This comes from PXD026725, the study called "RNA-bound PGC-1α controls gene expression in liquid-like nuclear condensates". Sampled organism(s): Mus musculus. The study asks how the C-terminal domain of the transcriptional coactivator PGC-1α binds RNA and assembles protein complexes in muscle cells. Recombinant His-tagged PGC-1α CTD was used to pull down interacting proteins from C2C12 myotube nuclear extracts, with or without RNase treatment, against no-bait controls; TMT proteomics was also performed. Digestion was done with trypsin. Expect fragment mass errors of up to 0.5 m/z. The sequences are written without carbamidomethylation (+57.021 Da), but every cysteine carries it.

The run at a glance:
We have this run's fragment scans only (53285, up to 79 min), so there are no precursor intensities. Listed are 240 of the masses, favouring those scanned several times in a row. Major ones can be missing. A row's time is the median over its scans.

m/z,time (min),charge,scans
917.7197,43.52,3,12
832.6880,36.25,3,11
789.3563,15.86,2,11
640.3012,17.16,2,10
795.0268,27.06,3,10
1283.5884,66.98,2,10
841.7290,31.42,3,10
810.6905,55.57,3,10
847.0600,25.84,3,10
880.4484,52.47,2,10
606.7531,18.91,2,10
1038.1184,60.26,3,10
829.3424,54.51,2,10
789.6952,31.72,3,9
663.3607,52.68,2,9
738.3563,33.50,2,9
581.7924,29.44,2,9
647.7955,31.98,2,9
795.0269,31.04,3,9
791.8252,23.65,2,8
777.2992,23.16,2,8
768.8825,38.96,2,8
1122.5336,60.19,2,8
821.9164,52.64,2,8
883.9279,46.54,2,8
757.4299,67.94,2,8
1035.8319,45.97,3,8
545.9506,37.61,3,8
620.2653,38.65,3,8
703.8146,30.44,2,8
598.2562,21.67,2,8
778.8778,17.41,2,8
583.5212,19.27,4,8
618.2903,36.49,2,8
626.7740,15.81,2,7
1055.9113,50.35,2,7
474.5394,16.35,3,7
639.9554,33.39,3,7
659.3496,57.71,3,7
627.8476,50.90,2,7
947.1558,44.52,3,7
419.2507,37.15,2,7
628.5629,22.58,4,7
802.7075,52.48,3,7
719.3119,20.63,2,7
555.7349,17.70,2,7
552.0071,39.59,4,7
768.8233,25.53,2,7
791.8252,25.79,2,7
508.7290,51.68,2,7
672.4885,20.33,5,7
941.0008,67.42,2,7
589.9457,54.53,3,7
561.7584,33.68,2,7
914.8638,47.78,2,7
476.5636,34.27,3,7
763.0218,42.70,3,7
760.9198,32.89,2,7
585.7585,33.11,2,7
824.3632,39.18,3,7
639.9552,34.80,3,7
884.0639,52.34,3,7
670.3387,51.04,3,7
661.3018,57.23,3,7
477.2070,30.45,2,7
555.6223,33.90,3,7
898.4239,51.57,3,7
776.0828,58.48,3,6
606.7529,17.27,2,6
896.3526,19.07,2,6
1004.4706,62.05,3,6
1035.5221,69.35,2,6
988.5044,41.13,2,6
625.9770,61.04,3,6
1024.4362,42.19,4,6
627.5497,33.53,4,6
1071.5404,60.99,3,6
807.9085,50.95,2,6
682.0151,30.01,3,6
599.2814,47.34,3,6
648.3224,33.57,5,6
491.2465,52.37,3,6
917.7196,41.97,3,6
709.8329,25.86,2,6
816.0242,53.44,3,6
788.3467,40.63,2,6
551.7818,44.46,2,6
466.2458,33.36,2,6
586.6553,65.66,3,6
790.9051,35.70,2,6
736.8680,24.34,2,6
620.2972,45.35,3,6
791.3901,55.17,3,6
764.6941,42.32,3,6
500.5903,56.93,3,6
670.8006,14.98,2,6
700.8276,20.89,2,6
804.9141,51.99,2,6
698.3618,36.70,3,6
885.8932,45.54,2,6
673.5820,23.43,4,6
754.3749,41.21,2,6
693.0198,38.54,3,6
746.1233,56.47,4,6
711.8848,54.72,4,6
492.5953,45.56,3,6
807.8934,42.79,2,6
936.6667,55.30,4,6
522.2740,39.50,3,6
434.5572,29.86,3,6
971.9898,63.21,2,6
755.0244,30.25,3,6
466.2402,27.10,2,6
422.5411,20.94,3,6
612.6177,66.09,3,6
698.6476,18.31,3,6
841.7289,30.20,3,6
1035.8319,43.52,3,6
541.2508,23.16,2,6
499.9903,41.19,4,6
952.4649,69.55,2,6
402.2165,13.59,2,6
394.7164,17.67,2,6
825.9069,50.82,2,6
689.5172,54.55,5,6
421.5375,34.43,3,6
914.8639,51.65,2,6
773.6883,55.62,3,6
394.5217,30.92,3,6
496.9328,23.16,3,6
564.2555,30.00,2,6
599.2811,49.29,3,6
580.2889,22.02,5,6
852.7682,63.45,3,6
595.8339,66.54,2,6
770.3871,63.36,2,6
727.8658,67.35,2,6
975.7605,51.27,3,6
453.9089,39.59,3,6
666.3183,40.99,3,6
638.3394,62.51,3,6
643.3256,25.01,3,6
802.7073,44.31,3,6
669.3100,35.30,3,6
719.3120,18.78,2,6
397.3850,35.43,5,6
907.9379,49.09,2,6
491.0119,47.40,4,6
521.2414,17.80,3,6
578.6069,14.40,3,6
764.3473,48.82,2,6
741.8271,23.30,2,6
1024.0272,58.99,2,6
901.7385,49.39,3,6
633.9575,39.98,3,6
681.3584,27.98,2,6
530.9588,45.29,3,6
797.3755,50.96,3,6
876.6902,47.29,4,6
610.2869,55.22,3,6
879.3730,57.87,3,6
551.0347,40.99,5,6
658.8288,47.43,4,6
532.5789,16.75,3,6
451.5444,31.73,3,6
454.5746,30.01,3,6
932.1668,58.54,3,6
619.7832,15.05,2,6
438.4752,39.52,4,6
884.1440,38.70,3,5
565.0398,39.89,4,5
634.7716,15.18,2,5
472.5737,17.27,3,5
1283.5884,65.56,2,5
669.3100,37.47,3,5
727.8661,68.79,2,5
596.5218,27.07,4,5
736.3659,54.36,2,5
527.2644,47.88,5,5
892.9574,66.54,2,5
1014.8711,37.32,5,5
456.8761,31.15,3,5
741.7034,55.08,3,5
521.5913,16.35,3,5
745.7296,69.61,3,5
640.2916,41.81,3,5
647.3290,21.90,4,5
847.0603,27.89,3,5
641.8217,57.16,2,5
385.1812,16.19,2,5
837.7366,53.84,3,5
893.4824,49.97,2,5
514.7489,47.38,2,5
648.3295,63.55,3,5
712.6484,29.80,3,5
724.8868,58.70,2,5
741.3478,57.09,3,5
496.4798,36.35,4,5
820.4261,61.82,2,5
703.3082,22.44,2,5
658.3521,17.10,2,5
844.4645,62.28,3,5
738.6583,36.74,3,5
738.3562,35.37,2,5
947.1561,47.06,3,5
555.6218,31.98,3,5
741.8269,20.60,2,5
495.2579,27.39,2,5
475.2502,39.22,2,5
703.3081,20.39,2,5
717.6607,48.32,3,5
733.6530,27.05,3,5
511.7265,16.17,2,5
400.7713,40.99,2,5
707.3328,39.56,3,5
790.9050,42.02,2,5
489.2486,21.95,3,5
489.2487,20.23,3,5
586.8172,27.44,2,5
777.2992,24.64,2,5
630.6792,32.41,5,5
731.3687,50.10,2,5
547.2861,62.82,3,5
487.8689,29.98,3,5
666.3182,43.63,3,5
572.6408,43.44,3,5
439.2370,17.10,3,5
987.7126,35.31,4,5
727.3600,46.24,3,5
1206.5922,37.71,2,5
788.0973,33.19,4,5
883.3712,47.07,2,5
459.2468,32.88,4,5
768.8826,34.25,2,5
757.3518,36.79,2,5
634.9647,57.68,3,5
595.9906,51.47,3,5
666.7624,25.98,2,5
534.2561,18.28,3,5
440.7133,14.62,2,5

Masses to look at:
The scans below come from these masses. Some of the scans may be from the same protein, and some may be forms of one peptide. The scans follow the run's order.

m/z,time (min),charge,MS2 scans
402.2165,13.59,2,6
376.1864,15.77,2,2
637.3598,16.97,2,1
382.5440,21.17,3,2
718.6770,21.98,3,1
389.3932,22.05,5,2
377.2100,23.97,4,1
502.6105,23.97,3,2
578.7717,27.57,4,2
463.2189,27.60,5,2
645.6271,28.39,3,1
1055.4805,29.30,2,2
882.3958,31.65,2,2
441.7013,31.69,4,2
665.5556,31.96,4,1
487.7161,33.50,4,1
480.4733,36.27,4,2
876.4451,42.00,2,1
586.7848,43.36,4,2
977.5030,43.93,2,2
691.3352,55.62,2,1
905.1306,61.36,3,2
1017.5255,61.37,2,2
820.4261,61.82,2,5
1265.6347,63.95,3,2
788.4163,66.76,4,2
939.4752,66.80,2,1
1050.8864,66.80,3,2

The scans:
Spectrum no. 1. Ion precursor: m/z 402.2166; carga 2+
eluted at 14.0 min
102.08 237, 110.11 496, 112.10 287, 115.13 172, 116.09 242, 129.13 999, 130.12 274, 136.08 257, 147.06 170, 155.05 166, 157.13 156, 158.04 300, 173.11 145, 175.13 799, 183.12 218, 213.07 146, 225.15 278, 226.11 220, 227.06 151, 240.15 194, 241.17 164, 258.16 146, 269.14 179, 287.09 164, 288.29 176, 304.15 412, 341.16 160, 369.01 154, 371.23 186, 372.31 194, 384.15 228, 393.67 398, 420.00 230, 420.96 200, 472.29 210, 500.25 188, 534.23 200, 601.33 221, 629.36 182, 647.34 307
Proposed sequence: TAPDSGKK (45%) / anything else (55%)
Fragment ions: 129.13 [y1-18]; 393.67 [p-18^2]; 472.29 [b5]; 534.23 [y5]; 147.06 [y1]; 155.05 [b2-18]; 258.16 [y2-17]; 173.11 [b2]

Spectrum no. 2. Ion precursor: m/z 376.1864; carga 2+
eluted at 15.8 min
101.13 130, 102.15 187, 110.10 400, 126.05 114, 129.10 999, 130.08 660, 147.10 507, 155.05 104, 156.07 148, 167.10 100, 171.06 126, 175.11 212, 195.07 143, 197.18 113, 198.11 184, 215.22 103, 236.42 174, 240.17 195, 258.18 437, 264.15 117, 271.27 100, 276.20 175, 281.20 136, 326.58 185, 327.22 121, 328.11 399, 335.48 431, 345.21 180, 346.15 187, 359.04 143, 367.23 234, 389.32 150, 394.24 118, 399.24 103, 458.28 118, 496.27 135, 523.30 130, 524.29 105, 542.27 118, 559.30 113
Proposed sequence: AGESLM(ox)K (85%) / anything else (15%)
Protein: Mediator of RNA polymerase II transcription subunit 22 (Med22, Q62276)
Fragment ions: 129.10 [b2]; 147.10 [y1]; 258.18 [b3]; 367.23 [p-18^2]; 240.17 [b3-18]; 345.21 [b4]; 276.20 [y2-18]; 389.32 [y3-18]; 101.13 [a2]; 327.22 [b4-18]; 458.28 [b5]

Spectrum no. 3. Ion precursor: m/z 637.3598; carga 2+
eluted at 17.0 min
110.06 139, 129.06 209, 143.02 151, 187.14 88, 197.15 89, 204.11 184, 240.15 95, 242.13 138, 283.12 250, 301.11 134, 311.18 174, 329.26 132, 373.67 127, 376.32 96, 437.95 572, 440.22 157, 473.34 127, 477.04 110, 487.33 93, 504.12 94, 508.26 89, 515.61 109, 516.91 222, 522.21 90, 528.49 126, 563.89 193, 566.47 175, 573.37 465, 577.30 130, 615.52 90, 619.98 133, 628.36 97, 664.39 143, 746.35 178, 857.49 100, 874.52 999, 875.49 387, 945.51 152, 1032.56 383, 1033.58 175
Proposed sequence: AAVSAPLSHHRK (99%)
Protein: Histidine rich calcium binding protein (Hrc, G5E8J6)
Fragment ions: 874.52 [y7]; 437.95 [y7^2]; 875.49 [y7 13C]; 1032.56 [y9]; 516.91 [y9^2]; 129.06 [y1-18]; 566.47 [y10^2]; 1033.58 [y9 13C]; 311.18 [b4-18]; 440.22 [y3]; 945.51 [y8]; 143.02 [b2]; 664.39 [y5]; 110.06 [H immonium]; 242.13 [b3]; 301.11 [a4]; 329.26 [b4]; 577.30 [y4]; 473.34 [y8^2]; 857.49 [y7-17]; 628.36 [p-18^2]

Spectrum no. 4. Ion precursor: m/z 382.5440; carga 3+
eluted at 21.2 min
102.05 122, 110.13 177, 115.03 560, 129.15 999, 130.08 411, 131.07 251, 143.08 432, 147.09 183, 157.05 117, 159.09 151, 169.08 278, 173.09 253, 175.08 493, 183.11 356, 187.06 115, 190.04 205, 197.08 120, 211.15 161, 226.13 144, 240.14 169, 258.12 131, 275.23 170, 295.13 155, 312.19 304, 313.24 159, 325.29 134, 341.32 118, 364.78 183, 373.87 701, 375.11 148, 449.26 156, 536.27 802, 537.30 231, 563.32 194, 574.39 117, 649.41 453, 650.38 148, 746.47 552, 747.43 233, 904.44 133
Against scan 3, the neutral mass is about 128.09 Da lighter. The peaks in common include scan 3's b2. Moved by the same mass, divided by the ion's charge: scan 3's y3 to 312.19 (y2 here), y4 to 449.26 (y3 here), y5 to 536.27 (y4 here), y7 to 746.47 (y6 here), y7^2 to 373.87 (y6^2 here).
Proposed sequence: AAVSAPLSHHR (99%)
Protein: Histidine rich calcium binding protein (Hrc, G5E8J6)
Fragment ions: 536.27 [y4]; 373.87 [y6^2]; 115.03 [a2]; 746.47 [y6]; 175.08 [y1]; 649.41 [y5]; 143.08 [b2]; 312.19 [y2]; 747.43 [y6 13C]; 537.30 [y4 13C]; 364.78 [y6-18^2]; 110.13 [H immonium]; 240.14 [b6-18^2]; 449.26 [y3]; 295.13 [y2-17]; 650.38 [y5 13C]; 325.29 [y5^2]; 904.44 [y8]; 157.05 [y1-18 or y2^2]

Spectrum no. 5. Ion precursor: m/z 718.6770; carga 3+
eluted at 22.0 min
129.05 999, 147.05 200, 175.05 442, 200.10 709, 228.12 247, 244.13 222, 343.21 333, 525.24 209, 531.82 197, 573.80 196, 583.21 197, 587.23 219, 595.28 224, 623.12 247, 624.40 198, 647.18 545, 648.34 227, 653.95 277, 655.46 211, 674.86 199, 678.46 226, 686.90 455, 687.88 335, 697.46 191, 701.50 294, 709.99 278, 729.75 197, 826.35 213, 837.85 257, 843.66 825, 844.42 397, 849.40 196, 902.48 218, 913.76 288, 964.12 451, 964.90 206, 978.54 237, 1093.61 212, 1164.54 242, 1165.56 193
Proposed sequence: NLTSSEETKADETTASGKER (99%)
Protein: Homeobox protein cut-like 1 (Cux1, P53564)
Fragment ions: 200.10 [a2]; 647.18 [y6 or y12^2]; 964.12 [y18^2]; 175.05 [y1]; 913.76 [y17^2]; 228.12 [b2]; 1164.54 [y11]; 978.54 [y9]; 826.35 [y15^2]; 1093.61 [y10]; 583.21 [y11^2]; 573.80 [y11-18^2]; 849.40 [y8]; 1165.56 [y11 13C]; 697.46 [y13^2]

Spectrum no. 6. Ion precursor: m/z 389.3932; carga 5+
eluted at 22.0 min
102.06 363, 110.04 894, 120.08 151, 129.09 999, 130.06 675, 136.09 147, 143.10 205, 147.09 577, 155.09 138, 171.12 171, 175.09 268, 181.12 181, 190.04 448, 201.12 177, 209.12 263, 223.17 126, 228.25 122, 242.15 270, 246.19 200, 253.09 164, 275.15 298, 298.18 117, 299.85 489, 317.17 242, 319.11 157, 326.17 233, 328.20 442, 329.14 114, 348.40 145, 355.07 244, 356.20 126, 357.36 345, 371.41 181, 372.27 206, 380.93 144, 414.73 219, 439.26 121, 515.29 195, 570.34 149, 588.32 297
Proposed sequence: HAHHDLGRESEEEVAVK (99%)
Protein: Histidine rich calcium binding protein (Hrc, G5E8J6)
Fragment ions: 129.09 [y1-18]; 110.04 [H immonium]; 147.09 [y1]; 299.85 [b5^2]; 328.20 [b3-18]; 588.32 [y10^2]; 242.15 [b4^2]; 209.12 [b2]; 317.17 [y3]; 246.19 [y2]; 181.12 [a2]; 228.25 [y2-18]

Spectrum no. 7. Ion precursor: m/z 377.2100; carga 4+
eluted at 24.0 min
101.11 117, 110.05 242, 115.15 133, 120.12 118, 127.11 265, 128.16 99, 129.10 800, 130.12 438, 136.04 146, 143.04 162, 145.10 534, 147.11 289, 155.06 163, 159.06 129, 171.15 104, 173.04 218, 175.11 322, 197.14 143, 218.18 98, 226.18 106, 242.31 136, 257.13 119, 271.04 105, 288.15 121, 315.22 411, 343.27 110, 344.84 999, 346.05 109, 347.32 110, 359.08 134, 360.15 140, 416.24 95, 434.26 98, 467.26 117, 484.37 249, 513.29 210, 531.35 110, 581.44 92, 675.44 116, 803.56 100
Proposed sequence: TATADDKKLQSSLK (99%)
Protein: Transcription factor BTF3 homolog 4 (Btf3l4, Q9CQH7)
Fragment ions: 344.84 [b4]; 129.10 [y1-18]; 145.10 [a2]; 147.11 [y1]; 173.04 [b2]; 155.06 [b2-18]; 675.44 [y6]; 347.32 [y3]; 343.27 [b7-18^2]; 803.56 [y7]; 434.26 [y4]; 581.44 [y10^2]

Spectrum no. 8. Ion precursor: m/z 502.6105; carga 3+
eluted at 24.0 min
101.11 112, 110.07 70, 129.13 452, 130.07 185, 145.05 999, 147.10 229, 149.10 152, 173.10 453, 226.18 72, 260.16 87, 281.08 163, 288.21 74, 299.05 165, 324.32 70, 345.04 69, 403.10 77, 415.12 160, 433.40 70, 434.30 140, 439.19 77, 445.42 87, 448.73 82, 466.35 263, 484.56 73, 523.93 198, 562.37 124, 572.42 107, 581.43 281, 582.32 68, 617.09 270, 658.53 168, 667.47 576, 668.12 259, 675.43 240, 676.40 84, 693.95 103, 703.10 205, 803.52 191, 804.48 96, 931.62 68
The same neutral mass as scan 7, in a different charge state and at about the same time. The peaks in common include that scan's b2, y1, y4, y6, y7 and y10^2.
Proposed sequence: TATADDKKLQSSLK (99%)
Protein: Transcription factor BTF3 homolog 4 (Btf3l4, Q9CQH7)
Fragment ions: 145.05 [a2]; 667.47 [y12^2]; 173.10 [b2]; 129.13 [y1-18]; 581.43 [y10^2]; 617.09 [y11^2]; 466.35 [y8^2]; 675.43 [y6]; 147.10 [y1]; 703.10 [y13^2]; 523.93 [y9^2]; 803.52 [y7]; 658.53 [y12-18^2 or y6-17]; 434.30 [y4]; 562.37 [y5]; 693.95 [y13-18^2]; 804.48 [y7 13C]; 445.42 [y12^3]; 260.16 [y2]; 676.40 [y6 13C]; 288.21 [b6^2]; 931.62 [y8]

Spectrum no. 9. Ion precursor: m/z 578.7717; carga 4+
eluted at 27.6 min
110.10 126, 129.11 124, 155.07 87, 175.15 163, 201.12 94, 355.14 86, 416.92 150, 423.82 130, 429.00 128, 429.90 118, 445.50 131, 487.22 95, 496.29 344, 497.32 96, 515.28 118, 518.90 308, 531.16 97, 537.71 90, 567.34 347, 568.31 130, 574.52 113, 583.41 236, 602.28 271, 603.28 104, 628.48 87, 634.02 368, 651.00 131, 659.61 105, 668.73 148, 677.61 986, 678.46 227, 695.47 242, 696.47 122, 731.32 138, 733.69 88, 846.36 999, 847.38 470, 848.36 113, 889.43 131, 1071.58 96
Proposed sequence: ASRGDDEDISTEFGHKAPSHR (99%)
Protein: Histidine rich calcium binding protein (Hrc, G5E8J6)
Fragment ions: 846.36 [b8]; 677.61 [y12^2]; 847.38 [b8 13C]; 634.02 [y11^2]; 567.34 [y5]; 496.29 [y4]; 518.90 [y9^2]; 602.28 [b6]; 695.47 [y6]; 583.41 [y10^2]; 175.15 [y1]; 416.92 [y7^2 or y11-18^3]; 731.32 [b7]; 889.43 [y8]; 445.50 [y8^2]; 568.31 [y5 13C]; 423.82 [b8^2]; 110.10 [H immonium]; 696.47 [y6 13C]; 603.28 [b6 13C]; 497.32 [y4 13C]; 487.22 [b5]; 355.14 [b4-17]

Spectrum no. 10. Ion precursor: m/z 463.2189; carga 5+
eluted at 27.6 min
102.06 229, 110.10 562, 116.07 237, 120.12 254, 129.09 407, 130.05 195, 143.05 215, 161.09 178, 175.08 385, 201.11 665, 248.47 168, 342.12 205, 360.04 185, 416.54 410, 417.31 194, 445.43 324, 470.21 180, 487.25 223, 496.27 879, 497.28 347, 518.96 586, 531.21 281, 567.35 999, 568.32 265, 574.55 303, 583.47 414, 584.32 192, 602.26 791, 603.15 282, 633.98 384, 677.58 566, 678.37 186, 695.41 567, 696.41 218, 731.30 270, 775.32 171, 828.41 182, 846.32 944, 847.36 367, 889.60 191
Same neutral mass as scan 9, in a different charge state and at about the same time. The peaks in common include scan 9's y5, y6, y8, y8^2, y9^2, y10^2, y11^2 and y12^2.
Proposed sequence: ASRGDDEDISTEFGHKAPSHR (99%)
Protein: Histidine rich calcium binding protein (Hrc, G5E8J6)
Fragment ions: 567.35 [y5]; 846.32 [b8]; 496.27 [y4]; 602.26 [b6]; 518.96 [y9^2]; 695.41 [y6]; 677.58 [y12^2]; 110.10 [H immonium]; 583.47 [y10^2]; 175.08 [y1]; 633.98 [y11^2]; 847.36 [b8 13C]; 497.28 [y4 13C]; 445.43 [y8^2]; 574.55 [b11^2]; 603.15 [b6 13C]; 731.30 [b7]; 568.32 [y5 13C]; 120.12 [F immonium]; 487.25 [b5]; 696.41 [y6 13C]; 889.60 [y8]; 828.41 [b8-18]; 470.21 [b5-17]

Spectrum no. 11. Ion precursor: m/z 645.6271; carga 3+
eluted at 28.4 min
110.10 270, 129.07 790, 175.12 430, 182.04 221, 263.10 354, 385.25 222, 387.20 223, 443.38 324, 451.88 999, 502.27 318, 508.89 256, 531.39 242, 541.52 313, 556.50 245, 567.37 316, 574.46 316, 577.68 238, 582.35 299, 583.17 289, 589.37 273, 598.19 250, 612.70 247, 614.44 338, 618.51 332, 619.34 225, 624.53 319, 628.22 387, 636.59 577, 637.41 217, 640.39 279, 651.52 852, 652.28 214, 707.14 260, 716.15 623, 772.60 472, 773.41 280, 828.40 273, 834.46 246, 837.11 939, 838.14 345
Proposed sequence: DM(ox)ELEHFDERDKAQR (99%)
Protein: Serine/threonine-protein kinase DCLK1 (Dclk1, Q9JLM8)
Fragment ions: 451.88 [y7^2]; 837.11 [y13^2]; 651.52 [y10^2]; 716.15 [y11^2]; 772.60 [y12^2]; 175.12 [y1]; 263.10 [b2]; 502.27 [y4]; 110.10 [H immonium]; 387.20 [y6^2]

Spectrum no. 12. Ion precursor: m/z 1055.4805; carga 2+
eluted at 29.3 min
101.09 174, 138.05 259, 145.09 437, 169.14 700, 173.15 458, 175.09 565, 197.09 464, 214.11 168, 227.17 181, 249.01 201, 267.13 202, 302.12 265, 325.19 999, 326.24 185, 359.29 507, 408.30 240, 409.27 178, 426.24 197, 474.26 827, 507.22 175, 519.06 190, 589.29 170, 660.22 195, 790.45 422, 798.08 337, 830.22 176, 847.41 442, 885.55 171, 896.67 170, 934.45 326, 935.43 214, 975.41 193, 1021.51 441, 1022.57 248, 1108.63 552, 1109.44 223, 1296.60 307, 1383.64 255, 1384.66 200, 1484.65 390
Proposed sequence: TAEPVQTSSTSSSGNSDDAIR (99%)
Protein: Homeobox protein cut-like 1 (Cux1, P53564)
Fragment ions: 474.26 [y4]; 175.09 [y1]; 1108.63 [y11]; 359.29 [y3]; 173.15 [b2]; 847.41 [y8]; 1021.51 [y10]; 145.09 [a2]; 790.45 [y7]; 1484.65 [y15]; 934.45 [y9]; 1296.60 [y13]; 302.12 [b3]; 1383.64 [y14]; 1022.57 [y10 13C]; 1109.44 [y11 13C]; 935.43 [y9 13C]; 1384.66 [y14 13C]; 589.29 [y5]

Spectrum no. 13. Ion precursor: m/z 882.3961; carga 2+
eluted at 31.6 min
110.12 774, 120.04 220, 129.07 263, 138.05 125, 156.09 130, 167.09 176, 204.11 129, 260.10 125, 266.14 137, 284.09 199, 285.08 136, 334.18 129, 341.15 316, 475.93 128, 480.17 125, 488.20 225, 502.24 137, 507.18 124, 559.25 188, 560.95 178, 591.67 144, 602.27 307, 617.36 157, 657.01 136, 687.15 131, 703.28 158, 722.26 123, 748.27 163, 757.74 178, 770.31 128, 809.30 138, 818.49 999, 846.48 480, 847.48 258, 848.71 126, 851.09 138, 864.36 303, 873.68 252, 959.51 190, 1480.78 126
Against scan 9, this peptide measures about 548.28 Da lighter. Shared peaks include that scan's b6 and b8. Shifted by that mass: scan 9's y8 to 341.15 (y3 here).
Proposed sequence: ASRGDDEDISTEFGHK (99%)
Protein: Histidine rich calcium binding protein (Hrc, G5E8J6)
Fragment ions: 110.12 [H immonium]; 846.48 [b8]; 341.15 [y3]; 602.27 [b6]; 129.07 [y1-18]; 847.48 [b8 13C]; 873.68 [p-18^2]; 488.20 [y4]; 120.04 [F immonium]; 284.09 [y2]; 959.51 [b9]; 703.28 [a7]; 617.36 [y5]; 266.14 [y2-18]; 1480.78 [b14]; 480.17 [b9^2]

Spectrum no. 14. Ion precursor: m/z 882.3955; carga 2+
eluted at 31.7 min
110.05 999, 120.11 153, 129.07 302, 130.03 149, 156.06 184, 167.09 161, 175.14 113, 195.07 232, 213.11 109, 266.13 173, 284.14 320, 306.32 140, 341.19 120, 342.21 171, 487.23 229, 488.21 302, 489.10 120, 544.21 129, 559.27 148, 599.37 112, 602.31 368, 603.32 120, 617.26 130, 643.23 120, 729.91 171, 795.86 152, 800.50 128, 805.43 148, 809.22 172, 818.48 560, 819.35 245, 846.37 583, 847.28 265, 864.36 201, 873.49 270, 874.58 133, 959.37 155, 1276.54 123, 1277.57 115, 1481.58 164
The same precursor as scan 13 and at about the same time. The peaks in common include that scan's b6, b8, b9, y2, y3, y4 and y5.
Proposed sequence: ASRGDDEDISTEFGHK (99%)
Protein: Histidine rich calcium binding protein (Hrc, G5E8J6)
Fragment ions: 110.05 [H immonium]; 846.37 [b8]; 602.31 [b6]; 284.14 [y2]; 488.21 [y4]; 129.07 [y1-18]; 873.49 [p-18^2]; 847.28 [b8 13C]; 487.23 [b5]; 266.13 [y2-18]; 959.37 [b9]; 120.11 [F immonium]; 805.43 [y7]; 617.26 [y5]; 1276.54 [b12]; 603.32 [b6 13C]; 489.10 [y4 13C]; 341.19 [y3]; 1277.57 [y11]; 599.37 [y5-18]

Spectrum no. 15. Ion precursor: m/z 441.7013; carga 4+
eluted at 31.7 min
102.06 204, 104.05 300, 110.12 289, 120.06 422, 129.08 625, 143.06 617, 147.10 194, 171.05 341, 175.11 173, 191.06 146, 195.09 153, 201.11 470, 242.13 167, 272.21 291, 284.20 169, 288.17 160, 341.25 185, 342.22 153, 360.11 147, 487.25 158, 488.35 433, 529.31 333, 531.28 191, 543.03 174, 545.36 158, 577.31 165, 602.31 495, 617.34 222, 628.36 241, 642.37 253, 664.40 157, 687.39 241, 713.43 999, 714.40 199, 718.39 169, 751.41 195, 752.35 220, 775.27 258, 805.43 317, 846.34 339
The same neutral mass as scan 14, in a different charge state and at about the same time. Recurring here: scan 14's b5, b6, b8, y2, y3, y4, y5 and y7.
Proposed sequence: ASRGDDEDISTEFGHK (99%)
Protein: Histidine rich calcium binding protein (Hrc, G5E8J6)
Fragment ions: 129.08 [y1-18]; 602.31 [b6]; 488.35 [y4]; 120.06 [F immonium]; 171.05 [y3^2]; 846.34 [b8]; 805.43 [y7]; 110.12 [H immonium]; 617.34 [y5]; 147.10 [y1]; 341.25 [y3]; 718.39 [y6]; 284.20 [y2]; 487.25 [b5]

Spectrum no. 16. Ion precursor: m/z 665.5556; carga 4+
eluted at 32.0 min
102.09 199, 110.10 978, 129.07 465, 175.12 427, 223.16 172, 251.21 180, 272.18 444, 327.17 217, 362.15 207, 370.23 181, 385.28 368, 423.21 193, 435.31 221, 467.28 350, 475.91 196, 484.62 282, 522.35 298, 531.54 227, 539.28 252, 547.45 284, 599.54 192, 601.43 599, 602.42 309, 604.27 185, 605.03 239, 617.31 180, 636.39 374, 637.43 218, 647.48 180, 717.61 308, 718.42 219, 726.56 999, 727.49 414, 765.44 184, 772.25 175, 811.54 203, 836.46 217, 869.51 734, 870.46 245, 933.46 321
Proposed sequence: (pyro)-QLHGHREHDNEDLGDSAENHLPR (99%)
Protein: Histidine rich calcium binding protein (Hrc, G5E8J6)
Fragment ions: 726.56 [b12^2]; 110.10 [H immonium]; 272.18 [y2]; 175.12 [y1]; 636.39 [y5]; 385.28 [y3]; 522.35 [y4]; 547.45 [b9^2]; 539.28 [b5-17]; 605.03 [y11^2]; 836.46 [y7]; 362.15 [b3]; 811.54 [b14^2]; 604.27 [b10^2]; 765.44 [y6]

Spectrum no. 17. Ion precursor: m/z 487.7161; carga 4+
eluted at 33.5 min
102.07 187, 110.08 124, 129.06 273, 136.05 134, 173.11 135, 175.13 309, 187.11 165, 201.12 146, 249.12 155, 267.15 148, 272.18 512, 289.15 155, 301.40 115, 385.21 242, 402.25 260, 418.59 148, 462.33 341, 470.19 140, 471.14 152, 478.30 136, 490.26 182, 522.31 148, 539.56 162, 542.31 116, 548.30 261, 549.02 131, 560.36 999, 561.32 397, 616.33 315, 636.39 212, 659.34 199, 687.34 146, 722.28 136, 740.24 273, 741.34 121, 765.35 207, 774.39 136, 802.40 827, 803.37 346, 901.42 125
Compared with scan 16, the neutral mass is about 711.36 Da lighter. Shared peaks include scan 16's y1, y2, y3, y4, y5 and y6.
Proposed sequence: EHDNEDLGDSAENHLPR (99%)
Protein: Histidine rich calcium binding protein (Hrc, G5E8J6)
Fragment ions: 272.18 [y2]; 462.33 [y8^2]; 175.13 [y1]; 740.24 [b6]; 385.21 [y3]; 636.39 [y5]; 765.35 [y6]; 102.07 [a1]; 522.31 [y4]; 267.15 [b2]; 722.28 [b6-18]; 110.08 [H immonium]; 741.34 [b6 13C]

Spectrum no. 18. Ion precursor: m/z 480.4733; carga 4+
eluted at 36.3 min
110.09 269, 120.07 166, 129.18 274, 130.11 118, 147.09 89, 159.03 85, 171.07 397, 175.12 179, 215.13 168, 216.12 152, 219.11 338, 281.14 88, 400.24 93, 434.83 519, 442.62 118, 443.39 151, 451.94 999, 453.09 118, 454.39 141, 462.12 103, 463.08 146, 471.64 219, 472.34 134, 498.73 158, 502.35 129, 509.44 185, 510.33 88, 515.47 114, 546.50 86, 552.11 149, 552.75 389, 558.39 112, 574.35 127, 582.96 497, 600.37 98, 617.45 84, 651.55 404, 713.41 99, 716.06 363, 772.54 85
Against scan 11, the neutral mass is about 16.00 Da lighter. Recurring here: that scan's y1, y4, y10^2, y11^2 and y12^2.
Proposed sequence: DMELEHFDERDKAQR (99%)
Protein: Serine/threonine-protein kinase DCLK1 (Dclk1, Q9JLM8)
Fragment ions: 451.94 [y7^2 or b7^2]; 434.83 [y10^3 or b10^3]; 582.96 [y9^2]; 651.55 [y10^2]; 716.06 [y11^2]; 219.11 [a2]; 110.09 [H immonium]; 509.44 [y8^2 or b8^2]; 175.12 [y1]; 120.07 [F immonium]; 502.35 [y4]; 515.47 [y12^3]; 558.39 [y13^3]; 600.37 [y5-17 or b5-18]; 772.54 [y12^2]; 617.45 [y5]

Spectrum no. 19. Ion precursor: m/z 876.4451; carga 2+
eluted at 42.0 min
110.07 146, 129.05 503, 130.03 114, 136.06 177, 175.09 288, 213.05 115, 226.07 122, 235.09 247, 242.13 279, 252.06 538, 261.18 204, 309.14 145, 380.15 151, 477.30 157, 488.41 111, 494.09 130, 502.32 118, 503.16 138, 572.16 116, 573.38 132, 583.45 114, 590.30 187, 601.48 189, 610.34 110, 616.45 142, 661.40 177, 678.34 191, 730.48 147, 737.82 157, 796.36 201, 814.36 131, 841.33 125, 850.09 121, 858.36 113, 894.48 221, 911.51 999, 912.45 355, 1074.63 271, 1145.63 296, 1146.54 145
Proposed sequence: NHGANLAYPPGSTSPIR (99%)
Protein: Basement membrane-specific heparan sulfate proteoglycan core protein (Hspg2, E9PZ16)
Fragment ions: 911.51 [y9]; 252.06 [b2]; 912.45 [y9 13C]; 1145.63 [y11]; 175.09 [y1]; 1074.63 [y10]; 235.09 [b2-17]; 894.48 [y9-17]; 678.34 [b7]; 590.30 [b6-17]; 136.06 [Y immonium]; 661.40 [b7-17]; 477.30 [b5-17]; 380.15 [b4]; 110.07 [H immonium]; 1146.54 [y11 13C]; 309.14 [b3]; 573.38 [y5]; 814.36 [y8]; 494.09 [b5]; 841.33 [b8]

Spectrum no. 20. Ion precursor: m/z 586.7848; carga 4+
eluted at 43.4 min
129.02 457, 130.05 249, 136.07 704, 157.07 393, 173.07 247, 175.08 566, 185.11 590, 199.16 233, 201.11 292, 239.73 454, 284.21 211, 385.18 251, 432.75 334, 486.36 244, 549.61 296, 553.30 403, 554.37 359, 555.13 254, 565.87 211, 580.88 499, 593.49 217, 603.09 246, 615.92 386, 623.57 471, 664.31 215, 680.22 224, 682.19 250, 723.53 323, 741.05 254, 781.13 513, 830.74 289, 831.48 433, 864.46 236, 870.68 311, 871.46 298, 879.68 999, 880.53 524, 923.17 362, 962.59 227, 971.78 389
Proposed sequence: LSTTPSPTNSLHEDGVDDFRR (99%)
Protein: TOX high mobility group box family member 4 (Tox4, Q8BU11)
Fragment ions: 879.68 [y15^2]; 175.08 [y1]; 623.57 [y10^2]; 239.73 [y3^2]; 157.07 [y1-18]; 971.78 [y17^2]; 615.92 [y16^3]; 923.17 [y16^2]; 432.75 [y7^2]; 723.53 [y12^2]; 201.11 [b2]; 830.74 [y14^2]; 741.05 [b14^2]; 385.18 [b4-18]; 173.07 [a2]; 864.46 [y7]; 962.59 [y17-18^2 or y8-17]; 680.22 [y11^2]; 593.49 [y4]; 284.21 [b3-18]

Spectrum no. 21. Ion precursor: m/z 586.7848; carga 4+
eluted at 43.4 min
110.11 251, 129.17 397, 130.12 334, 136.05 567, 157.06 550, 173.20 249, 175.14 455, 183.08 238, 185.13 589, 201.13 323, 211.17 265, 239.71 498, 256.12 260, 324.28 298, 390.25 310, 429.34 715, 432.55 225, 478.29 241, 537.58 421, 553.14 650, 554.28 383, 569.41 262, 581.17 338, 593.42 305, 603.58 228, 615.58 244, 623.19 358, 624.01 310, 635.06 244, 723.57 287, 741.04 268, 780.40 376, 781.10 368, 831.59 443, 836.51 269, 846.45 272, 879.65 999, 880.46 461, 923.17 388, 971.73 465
Same precursor as scan 20 and at about the same time. The peaks in common include that scan's y1, y3^2, y4, y10^2, y12^2, y15^2, y16^2 and y17^2.
Proposed sequence: LSTTPSPTNSLHEDGVDDFRR (99%)
Protein: TOX high mobility group box family member 4 (Tox4, Q8BU11)
Fragment ions: 879.65 [y15^2]; 157.06 [y1-18]; 239.71 [y3^2]; 971.73 [y17^2]; 175.14 [y1]; 923.17 [y16^2]; 780.40 [y13^2]; 623.19 [y10^2]; 201.13 [b2]; 593.42 [y4]; 723.57 [y12^2]; 846.45 [y7-18]; 741.04 [b14^2]; 569.41 [b6-18]; 110.11 [H immonium]; 173.20 [a2]; 478.29 [y3]; 183.08 [b2-18]

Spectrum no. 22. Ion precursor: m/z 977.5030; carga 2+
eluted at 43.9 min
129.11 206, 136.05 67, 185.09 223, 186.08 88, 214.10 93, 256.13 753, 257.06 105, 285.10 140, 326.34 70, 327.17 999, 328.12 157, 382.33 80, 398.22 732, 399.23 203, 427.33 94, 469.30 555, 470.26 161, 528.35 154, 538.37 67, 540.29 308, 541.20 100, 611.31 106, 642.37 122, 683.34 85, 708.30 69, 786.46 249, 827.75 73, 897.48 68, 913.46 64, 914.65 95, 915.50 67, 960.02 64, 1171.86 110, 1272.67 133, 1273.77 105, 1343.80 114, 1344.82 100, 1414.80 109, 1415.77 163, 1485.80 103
Proposed sequence: (ac)-AAAAAAAAATEQQGSNGPVKK (99%)
Protein: Beta-sarcoglycan (Sgcb, P82349)
Fragment ions: 327.17 [b4]; 256.13 [b3]; 398.22 [b5]; 469.30 [b6]; 540.29 [b7]; 786.46 [y8]; 185.09 [b2]; 129.11 [y1-18]; 399.23 [b5 13C]; 470.26 [b6 13C]; 528.35 [y5]; 1272.67 [y12]; 642.37 [y6]; 1343.80 [y13]; 1414.80 [y14]; 611.31 [b8]; 1273.77 [y12 13C]; 1485.80 [y15]; 1344.82 [y13 13C]; 541.20 [b7 13C]; 914.65 [y9]; 708.30 [y14^2]; 897.48 [y9-17]; 915.50 [y9 13C]

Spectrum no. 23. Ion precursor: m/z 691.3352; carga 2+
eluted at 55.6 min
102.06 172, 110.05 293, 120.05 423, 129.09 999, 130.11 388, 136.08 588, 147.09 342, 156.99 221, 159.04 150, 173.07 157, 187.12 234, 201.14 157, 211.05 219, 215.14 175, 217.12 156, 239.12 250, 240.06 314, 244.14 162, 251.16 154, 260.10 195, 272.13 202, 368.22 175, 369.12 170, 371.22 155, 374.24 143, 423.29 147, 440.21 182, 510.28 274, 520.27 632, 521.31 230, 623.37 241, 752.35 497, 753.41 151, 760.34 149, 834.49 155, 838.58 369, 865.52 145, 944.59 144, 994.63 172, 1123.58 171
Proposed sequence: unassigned

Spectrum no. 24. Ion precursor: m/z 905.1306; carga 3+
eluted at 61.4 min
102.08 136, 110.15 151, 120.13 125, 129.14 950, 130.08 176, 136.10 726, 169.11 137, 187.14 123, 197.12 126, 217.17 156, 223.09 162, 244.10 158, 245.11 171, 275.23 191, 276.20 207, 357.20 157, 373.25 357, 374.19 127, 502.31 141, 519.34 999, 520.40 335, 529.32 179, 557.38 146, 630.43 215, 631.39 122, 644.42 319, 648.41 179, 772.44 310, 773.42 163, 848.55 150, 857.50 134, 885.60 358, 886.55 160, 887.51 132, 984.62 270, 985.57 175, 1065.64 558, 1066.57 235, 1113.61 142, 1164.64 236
Proposed sequence: KISSLDQLVEGESYVCGSIEPFKK (99%)
Protein: Serine/threonine-protein kinase DCLK1 (Dclk1, Q9JLM8)
Fragment ions: 519.34 [y4]; 129.14 [y1-18]; 136.10 [Y immonium]; 1065.64 [y9]; 885.60 [b8]; 520.40 [y4 13C]; 644.42 [b6]; 772.44 [b7 or y13^2]; 984.62 [b9]; 1164.64 [y10]; 1066.57 [y9 13C]; 630.43 [y5-18]; 275.23 [y2]; 529.32 [b5]; 648.41 [y5]; 985.57 [b9 13C]; 886.55 [b8 13C]; 848.55 [y7]; 557.38 [b10^2]; 1113.61 [b10]; 502.31 [y4-17]; 857.50 [a8]; 120.13 [F immonium]

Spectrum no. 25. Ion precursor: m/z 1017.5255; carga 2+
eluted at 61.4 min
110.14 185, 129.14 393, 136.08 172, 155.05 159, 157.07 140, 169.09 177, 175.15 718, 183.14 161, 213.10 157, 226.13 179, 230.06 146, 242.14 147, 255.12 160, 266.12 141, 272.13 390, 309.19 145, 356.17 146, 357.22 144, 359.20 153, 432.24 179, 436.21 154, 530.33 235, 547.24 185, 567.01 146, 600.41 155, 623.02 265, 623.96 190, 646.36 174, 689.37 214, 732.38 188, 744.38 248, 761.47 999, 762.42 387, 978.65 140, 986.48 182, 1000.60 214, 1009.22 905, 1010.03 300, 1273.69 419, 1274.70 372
Proposed sequence: RDFKVDQEIMNIIQER (90%)
Protein: NADH dehydrogenase [ubiquinone] 1 beta subcomplex subunit 10 (Ndufb10, Q9DCS9)
Fragment ions: 761.47 [b6]; 175.15 [y1]; 1273.69 [y10]; 129.14 [a1]; 272.13 [b2]; 762.42 [b6 13C]; 1274.70 [y10 13C]; 744.38 [b6-17]; 530.33 [b4-17]; 1000.60 [b8-18]; 547.24 [b4]; 432.24 [y3]; 646.36 [b5]; 255.12 [b2-17]; 157.07 [y1-18]

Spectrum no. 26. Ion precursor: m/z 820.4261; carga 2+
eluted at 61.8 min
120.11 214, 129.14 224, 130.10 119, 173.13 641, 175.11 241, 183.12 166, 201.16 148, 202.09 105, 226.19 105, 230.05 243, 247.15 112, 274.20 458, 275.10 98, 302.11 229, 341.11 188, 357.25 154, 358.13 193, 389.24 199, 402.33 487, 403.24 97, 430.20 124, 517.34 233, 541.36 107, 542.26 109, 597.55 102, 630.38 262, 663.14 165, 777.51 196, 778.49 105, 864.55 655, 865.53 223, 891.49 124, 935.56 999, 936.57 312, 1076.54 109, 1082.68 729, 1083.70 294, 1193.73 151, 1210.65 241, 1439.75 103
Proposed sequence: ATAADSLFDRQGFLK (90%)
Protein: DENN domain-containing protein 4C (Dennd4c, A6H8H2)
Fragment ions: 173.13 [b2]; 402.33 [a5]; 630.38 [b7]; 1210.65 [y10]; 517.34 [b6]; 129.14 [y1-18]; 120.11 [F immonium]; 389.24 [y3-18]; 777.51 [b8]; 1193.73 [y10-17]; 430.20 [b5]; 778.49 [b8 13C]; 226.19 [b3-18]

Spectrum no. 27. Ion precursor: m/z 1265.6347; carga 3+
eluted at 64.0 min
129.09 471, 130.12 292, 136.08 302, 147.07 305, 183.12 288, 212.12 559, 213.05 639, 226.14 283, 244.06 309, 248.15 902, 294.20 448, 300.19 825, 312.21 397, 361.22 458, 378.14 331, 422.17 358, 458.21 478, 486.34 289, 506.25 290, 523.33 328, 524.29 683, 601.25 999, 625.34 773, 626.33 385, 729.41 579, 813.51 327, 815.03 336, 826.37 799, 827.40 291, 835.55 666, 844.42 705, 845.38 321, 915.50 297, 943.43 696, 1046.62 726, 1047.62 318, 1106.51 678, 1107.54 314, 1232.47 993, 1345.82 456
Proposed sequence: PDSWDKDVYPEPPSRTPAPSPQTSLPNPITYLTK (90%)
Protein: NADH dehydrogenase [ubiquinone] 1 beta subcomplex subunit 10 (Ndufb10, Q9DCS9)
Fragment ions: 601.25 [b5]; 1232.47 [y23^2]; 248.15 [y2]; 300.19 [b3]; 826.37 [b7-18]; 625.34 [y5]; 1046.62 [y9]; 844.42 [b7]; 943.43 [b8]; 524.29 [y4]; 1106.51 [b9]; 835.55 [y7]; 213.05 [b2]; 729.41 [b6]; 129.09 [y1-18]; 361.22 [y3]; 626.33 [y5 13C]; 845.38 [b7 13C]; 1047.62 [y9 13C]; 1107.54 [b9 13C]; 147.07 [y1]; 136.08 [Y immonium]; 915.50 [a8]; 827.40 [b7-18 13C]; 506.25 [y4-18]; 486.34 [b4]

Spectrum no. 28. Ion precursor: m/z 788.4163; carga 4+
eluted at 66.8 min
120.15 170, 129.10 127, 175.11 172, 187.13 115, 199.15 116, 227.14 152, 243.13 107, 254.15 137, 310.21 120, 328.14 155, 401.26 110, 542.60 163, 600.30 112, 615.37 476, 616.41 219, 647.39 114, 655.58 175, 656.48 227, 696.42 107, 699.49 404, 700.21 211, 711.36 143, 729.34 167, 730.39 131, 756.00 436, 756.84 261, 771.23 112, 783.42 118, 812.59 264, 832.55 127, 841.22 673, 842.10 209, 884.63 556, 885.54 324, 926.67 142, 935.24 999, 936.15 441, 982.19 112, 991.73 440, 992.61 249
Proposed sequence: ASLEAGAEPETIITSGLISPEGLAIDHFRR (99%)
Protein: Nidogen-2 (Nid2, O88322)
Fragment ions: 935.24 [y17^2]; 841.22 [y15^2]; 884.63 [y16^2]; 615.37 [y4]; 991.73 [y18^2]; 699.49 [y12^2 or y19^3]; 616.41 [y4 13C]; 175.11 [y1]; 120.15 [F immonium]; 729.34 [b8]; 711.36 [b8-18]; 254.15 [b3-18]; 600.30 [b7]; 401.26 [b4]

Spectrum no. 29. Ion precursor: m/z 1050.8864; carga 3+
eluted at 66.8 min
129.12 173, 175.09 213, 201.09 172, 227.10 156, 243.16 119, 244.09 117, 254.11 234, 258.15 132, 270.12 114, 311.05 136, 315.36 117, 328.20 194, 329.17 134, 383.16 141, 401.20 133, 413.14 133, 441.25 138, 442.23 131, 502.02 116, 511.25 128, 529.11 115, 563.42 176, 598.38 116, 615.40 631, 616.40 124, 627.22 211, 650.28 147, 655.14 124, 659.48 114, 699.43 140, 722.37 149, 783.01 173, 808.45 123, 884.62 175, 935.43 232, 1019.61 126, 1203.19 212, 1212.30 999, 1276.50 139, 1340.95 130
Same neutral mass as scan 28, at another charge and at about the same time. Shared peaks include scan 28's b4, y1, y4, y16^2 and y17^2.
Proposed sequence: ASLEAGAEPETIITSGLISPEGLAIDHFRR (90%)
Protein: Nidogen-2 (Nid2, O88322)
Fragment ions: 615.40 [y4]; 254.11 [b3-18]; 935.43 [y17^2]; 175.09 [y1]; 884.62 [y16^2]; 383.16 [b4-18]; 699.43 [y12^2 or y19^3]; 1276.50 [y23^2]; 401.20 [b4]; 511.25 [b6-18]; 616.40 [y4 13C]; 808.45 [b9-18 or y22^3]; 529.11 [b6 or b11^2]

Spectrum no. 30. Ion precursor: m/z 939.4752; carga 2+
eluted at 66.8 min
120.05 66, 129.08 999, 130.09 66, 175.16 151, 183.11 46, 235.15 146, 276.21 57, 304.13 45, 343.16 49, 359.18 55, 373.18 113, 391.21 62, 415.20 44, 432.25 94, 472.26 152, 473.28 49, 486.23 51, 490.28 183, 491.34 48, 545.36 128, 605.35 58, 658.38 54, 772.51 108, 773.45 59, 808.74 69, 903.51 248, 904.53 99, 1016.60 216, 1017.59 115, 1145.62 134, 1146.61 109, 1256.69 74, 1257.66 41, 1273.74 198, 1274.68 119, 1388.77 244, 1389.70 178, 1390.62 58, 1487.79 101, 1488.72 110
Compared with scan 25, this peptide measures about 156.10 Da lighter. Recurring here: that scan's y1, y3 and y10. Moved by the same mass: scan 25's b4 to 391.21 (b3 here), b5 to 490.28 (b4 here), b6 to 605.35 (b5 here).
Proposed sequence: DFKVDQEIMNIIQER (99%)
Protein: NADH dehydrogenase [ubiquinone] 1 beta subcomplex subunit 10 (Ndufb10, Q9DCS9)
Fragment ions: 903.51 [y7]; 1388.77 [y11]; 1016.60 [y8]; 1273.74 [y10]; 490.28 [b4]; 1389.70 [y11 13C]; 472.26 [b4-18]; 175.16 [y1]; 235.15 [a2]; 1145.62 [y9]; 545.36 [y4]; 1274.68 [y10 13C]; 1017.59 [y8 13C]; 373.18 [b3-18]; 1488.72 [y12 13C]; 1146.61 [y9 13C]; 772.51 [y6]; 1487.79 [y12]; 904.53 [y7 13C]; 432.25 [y3]; 1256.69 [y10-17]; 808.74 [y13^2]; 120.05 [F immonium]; 391.21 [b3]; 773.45 [y6 13C]; 605.35 [b5]; 658.38 [y5]; 491.34 [b4 13C]; 304.13 [y2]; 415.20 [y3-17]; 1257.66 [y10-17 13C]

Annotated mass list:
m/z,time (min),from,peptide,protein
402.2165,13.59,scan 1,TAPDSGKK (only a guess),-
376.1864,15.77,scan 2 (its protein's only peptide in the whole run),AGESLM(ox)K,Med22 (rests on one peptide)
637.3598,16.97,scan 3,AAVSAPLSHHRK,Hrc
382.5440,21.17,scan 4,AAVSAPLSHHR,Hrc
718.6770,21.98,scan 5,NLTSSEETKADETTASGKER,Cux1
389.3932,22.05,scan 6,HAHHDLGRESEEEVAVK,Hrc
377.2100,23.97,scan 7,TATADDKKLQSSLK,Btf3l4
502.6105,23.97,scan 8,TATADDKKLQSSLK,Btf3l4
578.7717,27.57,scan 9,ASRGDDEDISTEFGHKAPSHR,Hrc
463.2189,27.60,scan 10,ASRGDDEDISTEFGHKAPSHR,Hrc
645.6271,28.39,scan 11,DM(ox)ELEHFDERDKAQR,Dclk1
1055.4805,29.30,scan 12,TAEPVQTSSTSSSGNSDDAIR,Cux1
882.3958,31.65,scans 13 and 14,ASRGDDEDISTEFGHK,Hrc
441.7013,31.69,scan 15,ASRGDDEDISTEFGHK,Hrc
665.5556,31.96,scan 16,(pyro)-QLHGHREHDNEDLGDSAENHLPR,Hrc
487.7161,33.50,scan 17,EHDNEDLGDSAENHLPR,Hrc
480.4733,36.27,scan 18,DMELEHFDERDKAQR,Dclk1
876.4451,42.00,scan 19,NHGANLAYPPGSTSPIR,Hspg2
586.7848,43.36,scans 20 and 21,LSTTPSPTNSLHEDGVDDFRR,Tox4
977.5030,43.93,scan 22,(ac)-AAAAAAAAATEQQGSNGPVKK,Sgcb
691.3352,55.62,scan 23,unlabelled,-
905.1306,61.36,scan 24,KISSLDQLVEGESYVCGSIEPFKK,Dclk1
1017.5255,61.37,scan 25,RDFKVDQEIMNIIQER,Ndufb10
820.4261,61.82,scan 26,ATAADSLFDRQGFLK,Dennd4c
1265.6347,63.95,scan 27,PDSWDKDVYPEPPSRTPAPSPQTSLPNPITYLTK,Ndufb10
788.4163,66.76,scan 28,ASLEAGAEPETIITSGLISPEGLAIDHFRR,Nid2
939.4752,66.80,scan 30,DFKVDQEIMNIIQER,Ndufb10
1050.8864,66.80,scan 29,ASLEAGAEPETIITSGLISPEGLAIDHFRR,Nid2

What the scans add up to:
- Scans 3, 4, 6, 9, 10, 13, 14, 15, 16 and 17: 7 peptides of Histidine rich calcium binding protein (Hrc, G5E8J6). These scans cover residues 114-136, 412-428, 465-485 and 588-599 of its 738 residues.
- Scans 5 and 12: 2 peptides of Homeobox protein cut-like 1 (Cux1, P53564). These scans cover residues 685-705 and 832-851 of its 1515 residues.
- Scans 11, 18 and 24: 2 peptides of Serine/threonine-protein kinase DCLK1 (Dclk1, Q9JLM8). These scans cover residues 6-20 and 116-139 of its 756 residues.
- Scans 25, 27 and 30: 3 peptides of NADH dehydrogenase [ubiquinone] 1 beta subcomplex subunit 10 (Ndufb10, Q9DCS9). These scans cover residues 2-35 and 94-109 of its 176 residues.